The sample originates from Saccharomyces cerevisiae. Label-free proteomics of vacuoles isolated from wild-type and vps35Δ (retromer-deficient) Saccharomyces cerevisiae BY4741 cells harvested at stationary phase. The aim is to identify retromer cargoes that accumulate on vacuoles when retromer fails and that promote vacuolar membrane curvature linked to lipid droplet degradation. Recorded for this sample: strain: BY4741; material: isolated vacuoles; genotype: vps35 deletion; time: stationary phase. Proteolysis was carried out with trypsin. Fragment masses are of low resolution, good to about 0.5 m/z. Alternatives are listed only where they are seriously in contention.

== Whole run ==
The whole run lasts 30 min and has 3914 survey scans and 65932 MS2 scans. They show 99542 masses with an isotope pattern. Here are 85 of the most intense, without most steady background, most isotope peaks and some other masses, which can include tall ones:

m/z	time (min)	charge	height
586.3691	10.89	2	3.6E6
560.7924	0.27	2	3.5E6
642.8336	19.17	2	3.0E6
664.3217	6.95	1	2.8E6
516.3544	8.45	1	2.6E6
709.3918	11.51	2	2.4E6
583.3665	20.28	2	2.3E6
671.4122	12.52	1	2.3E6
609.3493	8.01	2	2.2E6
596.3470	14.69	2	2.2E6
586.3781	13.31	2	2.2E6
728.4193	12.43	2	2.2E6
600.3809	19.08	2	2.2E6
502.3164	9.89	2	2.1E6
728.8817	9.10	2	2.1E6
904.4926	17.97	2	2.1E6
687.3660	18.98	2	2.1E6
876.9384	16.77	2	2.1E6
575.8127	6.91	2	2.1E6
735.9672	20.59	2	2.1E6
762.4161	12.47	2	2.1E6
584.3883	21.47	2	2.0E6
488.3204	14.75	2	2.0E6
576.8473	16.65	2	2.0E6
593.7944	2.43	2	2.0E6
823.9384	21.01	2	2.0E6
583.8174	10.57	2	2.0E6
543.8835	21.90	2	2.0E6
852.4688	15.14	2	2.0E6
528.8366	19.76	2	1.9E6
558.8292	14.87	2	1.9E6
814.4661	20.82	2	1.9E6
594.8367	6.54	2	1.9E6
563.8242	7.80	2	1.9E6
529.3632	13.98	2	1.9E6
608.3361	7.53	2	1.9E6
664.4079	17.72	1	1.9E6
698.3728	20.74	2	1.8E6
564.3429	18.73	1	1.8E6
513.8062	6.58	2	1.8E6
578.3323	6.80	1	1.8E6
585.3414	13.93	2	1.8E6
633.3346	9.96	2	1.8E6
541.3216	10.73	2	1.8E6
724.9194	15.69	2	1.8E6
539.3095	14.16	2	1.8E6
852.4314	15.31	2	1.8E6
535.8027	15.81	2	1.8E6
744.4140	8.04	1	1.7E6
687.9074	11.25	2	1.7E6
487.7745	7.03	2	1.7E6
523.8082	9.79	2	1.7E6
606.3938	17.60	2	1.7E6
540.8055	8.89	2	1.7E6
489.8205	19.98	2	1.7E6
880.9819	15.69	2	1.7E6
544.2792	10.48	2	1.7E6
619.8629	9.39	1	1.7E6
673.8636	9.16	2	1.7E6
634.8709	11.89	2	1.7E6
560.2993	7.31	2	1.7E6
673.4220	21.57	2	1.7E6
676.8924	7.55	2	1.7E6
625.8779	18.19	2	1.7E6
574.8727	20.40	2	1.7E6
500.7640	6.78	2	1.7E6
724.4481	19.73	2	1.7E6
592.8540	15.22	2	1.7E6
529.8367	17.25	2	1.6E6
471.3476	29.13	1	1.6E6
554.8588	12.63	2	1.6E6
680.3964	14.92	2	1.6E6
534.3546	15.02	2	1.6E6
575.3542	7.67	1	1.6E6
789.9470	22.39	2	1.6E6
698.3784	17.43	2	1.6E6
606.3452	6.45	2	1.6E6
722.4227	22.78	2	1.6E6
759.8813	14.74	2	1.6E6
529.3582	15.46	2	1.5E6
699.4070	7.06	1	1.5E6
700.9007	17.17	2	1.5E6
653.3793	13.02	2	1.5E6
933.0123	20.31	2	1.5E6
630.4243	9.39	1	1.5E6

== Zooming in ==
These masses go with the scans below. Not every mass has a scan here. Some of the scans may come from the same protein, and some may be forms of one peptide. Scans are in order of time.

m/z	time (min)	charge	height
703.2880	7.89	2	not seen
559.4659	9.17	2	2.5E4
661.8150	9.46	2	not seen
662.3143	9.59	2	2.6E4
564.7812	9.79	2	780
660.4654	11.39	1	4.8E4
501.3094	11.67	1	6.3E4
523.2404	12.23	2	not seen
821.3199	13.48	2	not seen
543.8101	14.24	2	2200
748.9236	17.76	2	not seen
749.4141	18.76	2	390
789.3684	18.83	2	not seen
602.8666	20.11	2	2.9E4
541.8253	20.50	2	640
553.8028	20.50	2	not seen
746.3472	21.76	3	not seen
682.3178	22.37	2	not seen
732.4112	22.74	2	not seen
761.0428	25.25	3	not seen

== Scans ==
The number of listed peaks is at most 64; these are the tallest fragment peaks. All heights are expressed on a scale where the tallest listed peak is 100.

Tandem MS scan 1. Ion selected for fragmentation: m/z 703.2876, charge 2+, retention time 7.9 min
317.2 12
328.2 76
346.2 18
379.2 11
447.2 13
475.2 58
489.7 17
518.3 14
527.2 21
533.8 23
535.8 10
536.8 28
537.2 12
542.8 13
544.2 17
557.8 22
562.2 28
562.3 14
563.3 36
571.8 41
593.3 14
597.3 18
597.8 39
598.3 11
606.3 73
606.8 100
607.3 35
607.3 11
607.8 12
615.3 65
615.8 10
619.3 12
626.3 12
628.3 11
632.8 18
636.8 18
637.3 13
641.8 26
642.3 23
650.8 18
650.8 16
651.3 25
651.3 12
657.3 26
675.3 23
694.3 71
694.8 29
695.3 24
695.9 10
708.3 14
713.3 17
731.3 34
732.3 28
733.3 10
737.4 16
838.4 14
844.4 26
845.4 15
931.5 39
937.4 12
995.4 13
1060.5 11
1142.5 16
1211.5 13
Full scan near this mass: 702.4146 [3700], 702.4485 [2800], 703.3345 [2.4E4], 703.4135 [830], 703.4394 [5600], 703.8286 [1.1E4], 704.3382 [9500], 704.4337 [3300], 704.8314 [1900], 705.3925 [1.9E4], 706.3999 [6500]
Proposed sequence: DTEESLGHDSASAS
How sure: secure
Peak assignments: 328.2 b3-H2O; 694.3 precursor-H2O 2+; 615.3 b12 2+; 475.2 b4; 571.8 b11 2+; 931.5 y10; 731.3 y8; 562.2 b5; 657.3 b6-H2O; 844.4 y9; 675.3 b6; 346.2 b3; 713.3 y8-H2O; 544.2 b5-H2O; 1142.5 b11; 845.4 y9 iso1; 447.2 a4; 1211.5 b12-H2O; 537.2 y6; 317.2 y4-H2O; 1060.5 y11

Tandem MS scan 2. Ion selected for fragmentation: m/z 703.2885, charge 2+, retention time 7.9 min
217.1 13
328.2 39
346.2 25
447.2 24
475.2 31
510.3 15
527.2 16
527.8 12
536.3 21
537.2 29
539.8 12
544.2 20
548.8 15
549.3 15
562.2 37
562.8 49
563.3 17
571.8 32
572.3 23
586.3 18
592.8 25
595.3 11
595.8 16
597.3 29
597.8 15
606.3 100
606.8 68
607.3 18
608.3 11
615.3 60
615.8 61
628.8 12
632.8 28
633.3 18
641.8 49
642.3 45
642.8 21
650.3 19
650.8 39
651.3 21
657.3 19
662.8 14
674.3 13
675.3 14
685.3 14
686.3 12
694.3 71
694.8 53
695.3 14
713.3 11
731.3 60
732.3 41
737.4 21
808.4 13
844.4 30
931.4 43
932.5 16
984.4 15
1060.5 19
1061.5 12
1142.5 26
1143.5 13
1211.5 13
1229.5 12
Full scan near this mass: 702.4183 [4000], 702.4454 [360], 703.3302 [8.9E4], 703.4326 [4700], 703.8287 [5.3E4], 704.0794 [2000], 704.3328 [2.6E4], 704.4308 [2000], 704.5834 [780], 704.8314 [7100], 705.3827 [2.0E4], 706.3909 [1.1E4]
The same precursor as scan 1 and at about the same time. Shared peaks include scan 1's b11, b11 2+, b12 2+, y6, y8, y9, y10 and y11.
Proposed sequence: DTEESLGHDSASAS
How sure: secure
Peak assignments: 694.3 precursor-H2O 2+; 615.3 b12 2+; 731.3 y8; 931.4 y10; 328.2 b3-H2O; 650.8 b13 2+; 562.2 b5; 571.8 b11 2+; 475.2 b4; 844.4 y9; 537.2 y6; 1142.5 b11; 346.2 b3; 447.2 a4; 536.3 b10 2+; 544.2 b5-H2O; 657.3 b6-H2O; 1060.5 y11; 932.5 y10 iso1; 984.4 b9; 675.3 b6; 1211.5 b12-H2O; 1143.5 b11 iso1; 217.1 b2; 674.3 y7; 1061.5 y11 iso1; 1229.5 b12; 713.3 y8-H2O; 595.3 y12 2+

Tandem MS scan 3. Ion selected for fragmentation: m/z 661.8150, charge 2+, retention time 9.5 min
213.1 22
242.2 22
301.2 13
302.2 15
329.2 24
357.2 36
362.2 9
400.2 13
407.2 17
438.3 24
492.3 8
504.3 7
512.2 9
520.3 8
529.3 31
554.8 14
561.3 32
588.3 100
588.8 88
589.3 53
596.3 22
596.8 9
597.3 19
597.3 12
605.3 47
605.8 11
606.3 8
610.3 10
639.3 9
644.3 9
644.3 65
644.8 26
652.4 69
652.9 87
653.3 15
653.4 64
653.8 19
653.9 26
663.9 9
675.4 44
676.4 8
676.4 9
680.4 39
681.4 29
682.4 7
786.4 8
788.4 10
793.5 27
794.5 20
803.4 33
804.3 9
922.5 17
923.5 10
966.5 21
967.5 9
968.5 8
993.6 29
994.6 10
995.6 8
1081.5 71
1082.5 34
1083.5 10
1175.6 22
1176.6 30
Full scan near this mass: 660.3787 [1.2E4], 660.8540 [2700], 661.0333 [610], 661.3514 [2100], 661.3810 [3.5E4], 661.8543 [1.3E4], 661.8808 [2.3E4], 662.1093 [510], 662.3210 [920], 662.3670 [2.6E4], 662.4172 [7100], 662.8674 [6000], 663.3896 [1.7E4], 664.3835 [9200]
Proposed sequence: LQDYQNGDLEK
How sure: secure
Peak assignments: 652.9 precursor-H2O 2+; 1081.5 y9; 605.3 y10 2+; 675.4 y6; 357.2 b3; 1082.5 y9 iso1; 803.4 y7; 561.3 y5; 1176.6 b10; 329.2 a3; 242.2 b2; 966.5 y8; 967.5 y8 iso1; 804.3 y7 iso1; 520.3 b4; 786.4 y7-NH3; 492.3 a4; 676.4 y6 iso1; 504.3 y4

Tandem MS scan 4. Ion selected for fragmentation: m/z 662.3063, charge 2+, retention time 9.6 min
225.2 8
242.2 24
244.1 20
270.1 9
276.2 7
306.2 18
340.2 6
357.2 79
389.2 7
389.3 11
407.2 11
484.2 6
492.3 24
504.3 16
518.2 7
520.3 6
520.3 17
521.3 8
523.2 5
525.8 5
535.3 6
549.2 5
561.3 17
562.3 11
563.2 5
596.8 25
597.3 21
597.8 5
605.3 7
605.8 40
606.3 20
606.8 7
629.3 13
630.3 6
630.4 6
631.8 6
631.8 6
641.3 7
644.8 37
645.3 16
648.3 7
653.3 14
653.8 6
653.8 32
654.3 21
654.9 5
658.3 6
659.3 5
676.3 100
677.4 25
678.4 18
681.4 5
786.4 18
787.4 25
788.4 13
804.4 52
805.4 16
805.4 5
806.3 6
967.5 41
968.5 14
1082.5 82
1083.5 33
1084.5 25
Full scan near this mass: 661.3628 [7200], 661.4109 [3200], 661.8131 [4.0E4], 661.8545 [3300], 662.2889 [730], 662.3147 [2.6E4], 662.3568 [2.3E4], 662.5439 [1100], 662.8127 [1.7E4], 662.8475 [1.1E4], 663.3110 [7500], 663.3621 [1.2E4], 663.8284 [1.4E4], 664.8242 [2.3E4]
Relative to scan 3, the neutral mass is about 0.98 Da heavier. Recurring here: that scan's b2, b3, b4, y4, y5 and y10 2+.
Proposed sequence: LQDYQN(+0.98)GDLEK
How sure: probable
Peak assignments: 676.3 y6; 1082.5 y9; 357.2 b3; 804.4 y7; 967.5 y8; 605.8 y10 2+; 1083.5 y9 iso1; 596.8 y10-H2O 2+; 677.4 y6 iso1; 787.4 y7-NH3; 242.2 b2; 492.3 a4; 786.4 y7-H2O; 561.3 y5; 520.3 b4; 805.4 y7 iso1; 504.3 y4; 653.3 precursor-H2O 2+; 968.5 y8 iso1; 788.4 y7-NH3 iso1; 389.3 y3; 225.2 b2-NH3; 276.2 y2; 648.3 b5; 658.3 y6-H2O; 340.2 b3-NH3; 484.2 y8 2+

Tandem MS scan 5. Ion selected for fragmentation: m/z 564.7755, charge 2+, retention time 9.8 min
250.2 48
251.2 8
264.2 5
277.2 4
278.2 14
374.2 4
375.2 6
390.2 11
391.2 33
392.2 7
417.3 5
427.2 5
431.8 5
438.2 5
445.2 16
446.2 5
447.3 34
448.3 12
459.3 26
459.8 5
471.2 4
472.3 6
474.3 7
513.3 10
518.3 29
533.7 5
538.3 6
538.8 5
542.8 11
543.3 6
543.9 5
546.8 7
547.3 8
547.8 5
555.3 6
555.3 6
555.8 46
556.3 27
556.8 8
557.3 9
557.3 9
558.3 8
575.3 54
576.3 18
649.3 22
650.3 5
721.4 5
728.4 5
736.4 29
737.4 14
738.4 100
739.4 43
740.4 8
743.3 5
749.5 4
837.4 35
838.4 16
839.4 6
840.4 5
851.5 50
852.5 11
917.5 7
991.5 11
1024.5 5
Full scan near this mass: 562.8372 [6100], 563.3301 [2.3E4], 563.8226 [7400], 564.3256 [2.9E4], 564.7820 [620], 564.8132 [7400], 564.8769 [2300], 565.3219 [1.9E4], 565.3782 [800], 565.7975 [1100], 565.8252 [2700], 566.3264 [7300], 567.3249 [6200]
Proposed sequence: NYLYQGSQR
How sure: secure
Peak assignments: 738.4 y6; 575.3 y5; 851.5 y7; 250.2 a2; 555.8 precursor-H2O 2+; 447.3 y4; 391.2 b3; 576.3 y5 iso1; 278.2 b2; 448.3 y4 iso1; 852.5 y7 iso1; 390.2 y3; 392.2 b3 iso1; 374.2 b3-NH3

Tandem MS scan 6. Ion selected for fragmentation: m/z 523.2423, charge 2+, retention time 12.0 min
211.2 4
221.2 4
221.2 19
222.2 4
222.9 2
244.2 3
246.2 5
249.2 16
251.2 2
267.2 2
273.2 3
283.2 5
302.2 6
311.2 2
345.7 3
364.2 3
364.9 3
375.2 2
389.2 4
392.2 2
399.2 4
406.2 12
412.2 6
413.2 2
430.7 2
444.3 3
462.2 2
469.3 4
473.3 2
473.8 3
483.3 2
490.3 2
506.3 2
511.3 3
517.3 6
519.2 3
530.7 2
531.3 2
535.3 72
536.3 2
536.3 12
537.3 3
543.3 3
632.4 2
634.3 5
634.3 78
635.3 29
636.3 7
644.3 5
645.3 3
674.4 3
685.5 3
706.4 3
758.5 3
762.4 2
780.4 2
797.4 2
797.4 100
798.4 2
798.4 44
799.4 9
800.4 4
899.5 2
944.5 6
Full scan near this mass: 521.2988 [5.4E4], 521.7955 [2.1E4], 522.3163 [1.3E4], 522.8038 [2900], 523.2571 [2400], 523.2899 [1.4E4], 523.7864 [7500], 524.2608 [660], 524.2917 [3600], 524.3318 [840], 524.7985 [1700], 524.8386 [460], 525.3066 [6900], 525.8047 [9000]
Proposed sequence: TFYVEC(+57.02)AR
How sure: secure
Peak assignments: 797.4 y6; 634.3 y5; 535.3 y4; 635.3 y5 iso1; 221.2 a2; 249.2 b2; 406.2 y3; 944.5 y7; 517.3 y4-H2O; 412.2 b3; 246.2 y2; 399.2 y6 2+; 800.4 b6; 389.2 y3-NH3; 511.3 b4; 798.4 y6 iso1; 780.4 y6-NH3; 413.2 b3 iso1; 536.3 y4 iso1

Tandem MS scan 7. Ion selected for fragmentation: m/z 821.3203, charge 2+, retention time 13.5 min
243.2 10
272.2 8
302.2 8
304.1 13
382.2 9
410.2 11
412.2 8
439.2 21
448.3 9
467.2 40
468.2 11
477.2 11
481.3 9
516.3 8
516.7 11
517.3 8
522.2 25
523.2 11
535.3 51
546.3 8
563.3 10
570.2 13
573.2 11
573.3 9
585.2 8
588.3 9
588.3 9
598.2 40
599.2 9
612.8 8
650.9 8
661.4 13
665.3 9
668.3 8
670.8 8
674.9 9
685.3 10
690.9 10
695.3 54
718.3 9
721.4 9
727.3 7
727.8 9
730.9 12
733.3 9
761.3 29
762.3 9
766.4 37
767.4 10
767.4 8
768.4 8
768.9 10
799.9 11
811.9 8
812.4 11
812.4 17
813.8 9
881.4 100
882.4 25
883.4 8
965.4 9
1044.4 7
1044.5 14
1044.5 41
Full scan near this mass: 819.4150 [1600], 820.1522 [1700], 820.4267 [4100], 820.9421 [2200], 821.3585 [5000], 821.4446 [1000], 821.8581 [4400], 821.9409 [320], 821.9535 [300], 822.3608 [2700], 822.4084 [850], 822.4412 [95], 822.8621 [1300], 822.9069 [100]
Proposed sequence: GMDYMYDAC(+57.02)STTAR
How sure: secure
Peak assignments: 881.4 y8; 695.3 y6; 535.3 y5; 1044.5 y9; 467.2 b4; 598.2 b5; 766.4 y7; 761.3 b6; 882.4 y8 iso1; 439.2 a4; 812.4 precursor-H2O 2+; 570.2 a5; 304.1 b3; 468.2 b4 iso1; 767.4 y7 iso1; 762.3 b6 iso1; 448.3 y4; 588.3 y10 2+; 599.2 b5 iso1; 733.3 a6; 517.3 y5-H2O; 727.3 y12 2+

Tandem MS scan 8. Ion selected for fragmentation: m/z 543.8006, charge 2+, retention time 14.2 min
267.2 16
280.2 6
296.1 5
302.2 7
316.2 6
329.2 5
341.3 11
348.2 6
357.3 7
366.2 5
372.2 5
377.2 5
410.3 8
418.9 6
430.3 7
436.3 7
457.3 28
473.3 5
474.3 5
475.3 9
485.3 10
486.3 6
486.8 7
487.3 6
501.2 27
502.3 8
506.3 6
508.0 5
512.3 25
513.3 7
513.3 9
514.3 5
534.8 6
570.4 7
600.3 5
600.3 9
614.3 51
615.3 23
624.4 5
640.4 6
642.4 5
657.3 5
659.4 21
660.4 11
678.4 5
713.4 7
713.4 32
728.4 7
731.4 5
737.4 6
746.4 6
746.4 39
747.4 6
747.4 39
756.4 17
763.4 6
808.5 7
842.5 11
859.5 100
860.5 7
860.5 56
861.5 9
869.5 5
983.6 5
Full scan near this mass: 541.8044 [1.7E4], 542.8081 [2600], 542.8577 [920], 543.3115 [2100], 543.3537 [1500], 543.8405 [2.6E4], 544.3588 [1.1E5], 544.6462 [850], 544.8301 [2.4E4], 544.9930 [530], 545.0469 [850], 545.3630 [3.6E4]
Proposed sequence: NILSFHEVK
How sure: probable
Peak assignments: 859.5 y7; 746.4 y6; 512.3 y4; 659.4 y5; 341.3 b3; 842.5 y7-NH3; 660.4 y5 iso1; 410.3 b4-H2O; 430.3 y7 2+; 357.3 y3-H2O; 728.4 y6-H2O; 860.5 y7 iso1; 513.3 y4 iso1; 486.8 y8 2+; 747.4 y6 iso1; 534.8 precursor-H2O 2+; 642.4 y5-NH3

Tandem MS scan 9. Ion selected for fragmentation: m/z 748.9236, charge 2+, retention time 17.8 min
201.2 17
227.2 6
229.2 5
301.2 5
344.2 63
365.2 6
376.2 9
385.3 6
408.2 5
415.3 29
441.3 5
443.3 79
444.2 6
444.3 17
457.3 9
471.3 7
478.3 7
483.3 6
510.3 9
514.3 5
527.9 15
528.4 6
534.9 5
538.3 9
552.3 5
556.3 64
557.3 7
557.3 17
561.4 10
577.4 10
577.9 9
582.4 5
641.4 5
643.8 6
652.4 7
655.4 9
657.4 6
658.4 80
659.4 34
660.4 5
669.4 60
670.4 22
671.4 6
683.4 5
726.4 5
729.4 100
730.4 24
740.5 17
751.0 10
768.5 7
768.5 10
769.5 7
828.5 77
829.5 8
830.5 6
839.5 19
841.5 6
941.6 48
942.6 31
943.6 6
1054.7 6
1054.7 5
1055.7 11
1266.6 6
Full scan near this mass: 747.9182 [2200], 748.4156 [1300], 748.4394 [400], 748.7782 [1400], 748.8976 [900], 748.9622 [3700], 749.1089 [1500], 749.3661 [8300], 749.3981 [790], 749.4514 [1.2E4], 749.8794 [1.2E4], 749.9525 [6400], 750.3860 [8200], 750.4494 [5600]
Proposed sequence: DLDVILVAPK(+57.02)GSGR
How sure: favoured
Peak assignments: 729.4 y7; 658.4 y6; 443.3 b4; 828.5 y8; 556.3 b5; 344.2 b3; 669.4 b6; 941.6 y9; 659.4 y6 iso1; 942.6 y9 iso1; 415.3 a4; 730.4 y7 iso1; 670.4 b6 iso1; 839.5 b8; 201.2 a2; 527.9 y10 2+; 561.4 y5; 577.4 y11 2+; 768.5 b7; 538.3 b5-H2O; 376.2 y4; 829.5 y8 iso1; 471.3 y9 2+; 557.3 b5 iso1; 652.4 b6-NH3; 1054.7 y10; 528.4 a5; 365.2 y7 2+; 444.2 b4 iso1; 301.2 y3-H2O; 229.2 b2

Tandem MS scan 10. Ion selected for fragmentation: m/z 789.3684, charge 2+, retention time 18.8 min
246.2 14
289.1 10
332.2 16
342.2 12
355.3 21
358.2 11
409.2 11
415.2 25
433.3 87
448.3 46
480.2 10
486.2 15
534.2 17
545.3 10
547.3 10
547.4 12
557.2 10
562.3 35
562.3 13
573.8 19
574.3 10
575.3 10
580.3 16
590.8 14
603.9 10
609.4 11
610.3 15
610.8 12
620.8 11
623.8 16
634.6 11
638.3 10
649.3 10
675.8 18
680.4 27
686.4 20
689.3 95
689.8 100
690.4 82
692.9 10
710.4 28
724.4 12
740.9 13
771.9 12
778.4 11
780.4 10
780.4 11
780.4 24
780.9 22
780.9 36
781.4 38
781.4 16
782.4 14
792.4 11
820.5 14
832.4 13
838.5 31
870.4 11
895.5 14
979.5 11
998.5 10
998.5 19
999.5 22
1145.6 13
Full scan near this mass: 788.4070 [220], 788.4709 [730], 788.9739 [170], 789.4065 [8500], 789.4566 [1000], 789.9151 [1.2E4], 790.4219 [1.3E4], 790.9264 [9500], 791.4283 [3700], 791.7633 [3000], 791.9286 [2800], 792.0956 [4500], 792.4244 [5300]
Proposed sequence: TVMTFC(+57.02)QYVDSVK
How sure: secure
Peak assignments: 689.3 y11 2+; 433.3 b4; 448.3 y4; 562.3 b5-H2O; 838.5 y7; 710.4 y6; 415.2 b4-H2O; 780.4 precursor-H2O 2+; 998.5 y8; 580.3 b5; 623.8 y10 2+; 332.2 b3; 246.2 y2; 820.5 y7-H2O; 1145.6 y9; 547.4 y5

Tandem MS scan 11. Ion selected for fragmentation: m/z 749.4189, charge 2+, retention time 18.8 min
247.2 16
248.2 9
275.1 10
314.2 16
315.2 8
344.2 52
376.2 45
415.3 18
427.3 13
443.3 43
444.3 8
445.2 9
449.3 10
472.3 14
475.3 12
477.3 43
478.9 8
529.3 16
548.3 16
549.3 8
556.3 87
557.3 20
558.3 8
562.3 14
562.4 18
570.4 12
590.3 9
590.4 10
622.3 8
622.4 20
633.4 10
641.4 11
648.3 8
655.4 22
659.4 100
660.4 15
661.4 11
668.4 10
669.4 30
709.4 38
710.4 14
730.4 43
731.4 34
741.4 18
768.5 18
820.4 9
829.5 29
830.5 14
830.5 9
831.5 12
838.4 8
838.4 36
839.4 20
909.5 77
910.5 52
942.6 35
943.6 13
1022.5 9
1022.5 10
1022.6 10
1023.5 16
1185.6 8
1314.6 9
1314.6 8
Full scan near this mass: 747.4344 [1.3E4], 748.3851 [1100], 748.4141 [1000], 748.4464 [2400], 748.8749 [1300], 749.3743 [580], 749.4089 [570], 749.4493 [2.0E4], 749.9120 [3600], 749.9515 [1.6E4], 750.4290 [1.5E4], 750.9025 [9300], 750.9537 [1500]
Proposed sequence: DLDVILVAPK(+58.01)GSGR
How sure: favoured
Peak assignments: 659.4 y6; 556.3 b5; 344.2 b3; 376.2 y4; 730.4 y7; 443.3 b4; 942.6 y9; 669.4 b6; 829.5 y8; 557.3 b5 iso1; 768.5 b7; 562.4 y5; 415.3 a4 or y8 2+; 660.4 y6 iso1; 830.5 y8 iso1; 943.6 y9 iso1; 641.4 a6; 590.4 b11 2+; 444.3 b4 iso1

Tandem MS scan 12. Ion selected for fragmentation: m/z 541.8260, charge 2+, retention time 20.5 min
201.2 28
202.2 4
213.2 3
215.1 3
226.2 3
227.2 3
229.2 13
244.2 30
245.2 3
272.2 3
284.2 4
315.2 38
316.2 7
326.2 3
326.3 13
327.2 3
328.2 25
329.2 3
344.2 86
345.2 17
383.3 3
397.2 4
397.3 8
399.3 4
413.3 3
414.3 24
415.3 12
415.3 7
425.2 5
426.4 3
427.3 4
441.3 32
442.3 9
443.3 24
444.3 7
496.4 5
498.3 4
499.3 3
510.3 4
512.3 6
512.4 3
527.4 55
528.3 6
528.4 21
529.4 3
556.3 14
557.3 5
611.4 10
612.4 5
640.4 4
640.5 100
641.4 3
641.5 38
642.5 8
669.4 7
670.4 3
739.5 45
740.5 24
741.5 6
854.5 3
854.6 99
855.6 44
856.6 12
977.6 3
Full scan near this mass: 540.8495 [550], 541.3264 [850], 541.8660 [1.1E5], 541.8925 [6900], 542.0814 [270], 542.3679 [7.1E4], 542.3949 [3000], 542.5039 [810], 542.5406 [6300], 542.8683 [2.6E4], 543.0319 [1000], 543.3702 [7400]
Proposed sequence: DLDVILVAPK
How sure: secure
Peak assignments: 640.5 y6; 854.6 y8; 344.2 b3; 527.4 y5; 739.5 y7; 855.6 y8 iso1; 315.2 y3; 244.2 y2; 201.2 a2; 740.5 y7 iso1; 414.3 y4; 443.3 b4; 556.3 b5; 326.3 b3-H2O; 229.2 b2; 397.3 y4-NH3; 444.3 b4 iso1; 669.4 b6; 557.3 b5 iso1; 425.2 b4-H2O; 510.3 y5-NH3; 670.4 b6 iso1; 226.2 y2-H2O

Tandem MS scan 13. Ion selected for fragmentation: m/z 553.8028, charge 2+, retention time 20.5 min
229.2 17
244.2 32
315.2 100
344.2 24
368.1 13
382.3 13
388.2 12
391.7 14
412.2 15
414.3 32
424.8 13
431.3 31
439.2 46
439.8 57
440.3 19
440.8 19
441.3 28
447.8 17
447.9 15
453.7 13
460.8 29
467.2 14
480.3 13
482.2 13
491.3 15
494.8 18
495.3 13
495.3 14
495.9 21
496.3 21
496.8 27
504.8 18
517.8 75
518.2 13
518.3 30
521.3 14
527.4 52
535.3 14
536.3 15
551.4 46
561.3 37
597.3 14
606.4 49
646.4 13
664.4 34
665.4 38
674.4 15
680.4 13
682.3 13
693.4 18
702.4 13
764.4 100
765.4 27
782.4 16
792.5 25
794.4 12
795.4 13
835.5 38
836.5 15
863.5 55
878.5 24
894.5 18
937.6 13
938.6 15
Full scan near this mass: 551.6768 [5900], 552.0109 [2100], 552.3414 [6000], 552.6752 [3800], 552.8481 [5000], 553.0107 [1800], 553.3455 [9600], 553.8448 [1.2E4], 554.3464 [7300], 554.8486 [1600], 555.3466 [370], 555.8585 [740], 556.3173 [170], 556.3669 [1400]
Against scan 12, the neutral mass is about 23.95 Da heavier. The peaks in common include scan 12's b2, y2, y3, y4 and y5. Moved by the same mass: scan 12's b3 to 368.1, b4 to 467.2, b6 to 693.4, y8 to 878.5.
Proposed sequence: DLDVILVAPK + an aluminium ion in place of three protons (+23.958 Da) (site open)
How sure: probable
Peak assignments: 315.2 y3; 439.8 y8 2+; 863.5 b8; 527.4 y5; 439.2 a4; 244.2 y2; 414.3 y4; 792.5 b7; 878.5 y8; 496.3 y9 2+; 693.4 b6; 229.2 b2; 467.2 b4; 368.1 b3

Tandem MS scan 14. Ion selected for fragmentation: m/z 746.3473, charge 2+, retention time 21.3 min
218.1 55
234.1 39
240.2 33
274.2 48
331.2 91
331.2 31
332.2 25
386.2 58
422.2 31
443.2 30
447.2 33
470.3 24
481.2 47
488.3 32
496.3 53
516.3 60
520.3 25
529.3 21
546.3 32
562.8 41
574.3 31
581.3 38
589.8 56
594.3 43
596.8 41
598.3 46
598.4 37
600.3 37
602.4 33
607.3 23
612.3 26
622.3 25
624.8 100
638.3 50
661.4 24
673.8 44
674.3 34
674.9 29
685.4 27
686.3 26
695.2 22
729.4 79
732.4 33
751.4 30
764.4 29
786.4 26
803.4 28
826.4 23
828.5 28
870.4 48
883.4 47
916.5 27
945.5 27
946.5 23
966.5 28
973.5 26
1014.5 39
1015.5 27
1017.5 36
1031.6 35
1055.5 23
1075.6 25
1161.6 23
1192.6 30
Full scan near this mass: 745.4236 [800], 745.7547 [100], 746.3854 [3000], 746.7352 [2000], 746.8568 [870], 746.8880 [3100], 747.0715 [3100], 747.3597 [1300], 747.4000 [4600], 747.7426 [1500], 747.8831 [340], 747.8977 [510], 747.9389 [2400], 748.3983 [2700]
Proposed sequence: GC(+57.02)LMGGIHGMFLAQ
How sure: probable
Peak assignments: 218.1 y2 or b2; 883.4 b9; 1014.5 b10; 581.3 y11 2+ or b11 2+; 331.2 y3; 803.4 y7; 1015.5 b10 iso1; 916.5 y8; 973.5 y9; 786.4 y7-NH3; 661.4 a7; 826.4 b8; 1161.6 y11

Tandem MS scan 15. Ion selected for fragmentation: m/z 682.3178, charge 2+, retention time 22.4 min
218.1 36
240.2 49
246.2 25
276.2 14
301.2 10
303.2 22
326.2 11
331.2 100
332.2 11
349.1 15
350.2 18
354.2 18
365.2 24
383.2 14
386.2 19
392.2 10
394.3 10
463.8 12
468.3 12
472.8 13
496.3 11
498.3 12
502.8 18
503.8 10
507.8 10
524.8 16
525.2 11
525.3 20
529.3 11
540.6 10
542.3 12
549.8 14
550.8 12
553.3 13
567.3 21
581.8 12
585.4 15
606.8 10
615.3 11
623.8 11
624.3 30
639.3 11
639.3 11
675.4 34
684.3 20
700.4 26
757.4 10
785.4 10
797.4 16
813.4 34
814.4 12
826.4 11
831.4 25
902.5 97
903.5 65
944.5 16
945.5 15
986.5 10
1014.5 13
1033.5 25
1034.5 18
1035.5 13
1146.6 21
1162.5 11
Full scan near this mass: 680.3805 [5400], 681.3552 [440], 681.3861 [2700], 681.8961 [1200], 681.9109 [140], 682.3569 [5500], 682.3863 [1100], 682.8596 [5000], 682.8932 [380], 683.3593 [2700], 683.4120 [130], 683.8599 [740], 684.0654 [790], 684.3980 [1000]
Compared with scan 14, this peptide measures about 128.06 Da lighter. Shared peaks include scan 14's b8 and b10. Moved by the same mass: that scan's y7 to 675.4 (y6 here), y11 to 1033.5 (y10 here).
Proposed sequence: GC(+57.02)LMGGIHGMFLA
How sure: secure
Peak assignments: 331.2 b3; 902.5 y9; 903.5 y9 iso1; 218.1 b2; 675.4 y6; 1033.5 y10; 303.2 a3; 1146.6 y11; 350.2 y3; 1034.5 y10 iso1; 1014.5 b10; 826.4 b8; 986.5 a10

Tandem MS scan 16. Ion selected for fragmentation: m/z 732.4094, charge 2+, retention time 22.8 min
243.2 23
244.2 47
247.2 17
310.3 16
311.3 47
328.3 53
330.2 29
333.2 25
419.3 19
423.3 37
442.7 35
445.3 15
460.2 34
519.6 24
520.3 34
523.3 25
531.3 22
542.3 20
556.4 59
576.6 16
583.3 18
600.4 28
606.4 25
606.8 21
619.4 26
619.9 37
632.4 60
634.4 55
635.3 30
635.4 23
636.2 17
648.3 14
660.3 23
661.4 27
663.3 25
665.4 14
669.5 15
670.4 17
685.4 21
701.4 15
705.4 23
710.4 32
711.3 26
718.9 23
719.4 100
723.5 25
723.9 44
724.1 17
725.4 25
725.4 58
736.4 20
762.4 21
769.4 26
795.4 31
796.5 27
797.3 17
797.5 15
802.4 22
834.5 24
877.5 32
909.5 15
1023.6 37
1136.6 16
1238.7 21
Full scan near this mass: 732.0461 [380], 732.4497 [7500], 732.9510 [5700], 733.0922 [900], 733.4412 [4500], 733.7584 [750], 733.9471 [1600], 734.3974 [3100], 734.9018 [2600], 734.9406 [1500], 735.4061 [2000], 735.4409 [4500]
Proposed sequence: LITIDLYGTMVPK
How sure: secure
Peak assignments: 632.4 y6; 556.4 b5; 328.3 b3; 244.2 y2; 1023.6 y9; 423.3 b4-H2O; 795.4 y7; 619.4 y11 2+; 723.5 precursor-H2O 2+; 310.3 b3-H2O; 1136.6 y10; 669.5 b6

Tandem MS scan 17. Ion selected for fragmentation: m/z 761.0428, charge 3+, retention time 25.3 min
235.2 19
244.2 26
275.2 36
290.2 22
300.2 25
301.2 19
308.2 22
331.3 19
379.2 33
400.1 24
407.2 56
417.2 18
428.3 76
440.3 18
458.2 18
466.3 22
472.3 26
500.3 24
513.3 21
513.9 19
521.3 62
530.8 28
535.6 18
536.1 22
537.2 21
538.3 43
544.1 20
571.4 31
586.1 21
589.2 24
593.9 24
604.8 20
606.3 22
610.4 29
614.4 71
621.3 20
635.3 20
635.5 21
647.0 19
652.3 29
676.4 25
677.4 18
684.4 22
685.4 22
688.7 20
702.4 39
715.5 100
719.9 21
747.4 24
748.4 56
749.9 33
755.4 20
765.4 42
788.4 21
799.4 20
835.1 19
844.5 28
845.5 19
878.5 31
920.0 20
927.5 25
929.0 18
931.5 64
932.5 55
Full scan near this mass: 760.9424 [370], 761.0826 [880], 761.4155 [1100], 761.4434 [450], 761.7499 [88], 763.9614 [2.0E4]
Proposed sequence: GSYVMNLLSDAAQSETWPAIK
How sure: secure
Peak assignments: 715.5 y6; 428.3 y4; 614.4 y5; 931.5 y8; 407.2 b4; 748.4 b7-NH3; 538.3 b5; 765.4 b7; 702.4 y13 2+; 878.5 b8; 652.3 b6; 844.5 y7; 927.5 b17 2+; 747.4 b7-H2O; 290.2 b3-H2O; 308.2 b3; 466.3 y8 2+; 635.3 b6-NH3; 755.4 precursor-H2O 3+; 845.5 y7 iso1; 331.3 y3

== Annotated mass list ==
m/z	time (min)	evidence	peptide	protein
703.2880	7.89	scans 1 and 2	DTEESLGHDSASAS	EXP1
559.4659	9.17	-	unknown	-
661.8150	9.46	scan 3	LQDYQNGDLEK	CPR8
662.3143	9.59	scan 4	LQDYQN(+0.98)GDLEK	CPR8
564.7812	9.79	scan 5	NYLYQGSQR	CPR8
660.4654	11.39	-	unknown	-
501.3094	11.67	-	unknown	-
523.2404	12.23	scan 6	TFYVEC(+57.02)AR	TAF12
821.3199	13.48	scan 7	GMDYMYDAC(+57.02)STTAR	ILV5
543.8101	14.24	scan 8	NILSFHEVK	TPA1
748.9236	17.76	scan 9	DLDVILVAPK(+57.02)GSGR (uncertain)	ILV5, if the peptide is right
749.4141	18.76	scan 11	DLDVILVAPK(+58.01)GSGR (uncertain)	ILV5, if the peptide is right
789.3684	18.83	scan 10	TVMTFC(+57.02)QYVDSVK	CPR8
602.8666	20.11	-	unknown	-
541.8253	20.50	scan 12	DLDVILVAPK	ILV5
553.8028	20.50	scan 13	DLDVILVAPK + an aluminium ion in place of three protons (+23.958 Da) (site open)	ILV5
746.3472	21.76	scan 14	GC(+57.02)LMGGIHGMFLAQ	ILV5
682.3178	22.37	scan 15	GC(+57.02)LMGGIHGMFLA	ILV5
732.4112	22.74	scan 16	LITIDLYGTMVPK	CPR8
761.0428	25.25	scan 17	GSYVMNLLSDAAQSETWPAIK	ILV5

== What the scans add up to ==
- Scans 3, 4, 5, 10 and 16: 4 peptides of Peptidyl-prolyl cis-trans isomerase CYP8 (CPR8, P53728). These scans cover residues 68-93, 234-244 and 250-258 of its 308 residues.
- Scans 7, 12, 13, 14, 15 and 17: 5 peptides of Ketol-acid reductoisomerase, mitochondrial (ILV5, P06168). These scans cover residues 138-158, 188-197, 261-274 and 308-321 of its 395 residues. Scans 9 and 11 may belong here too.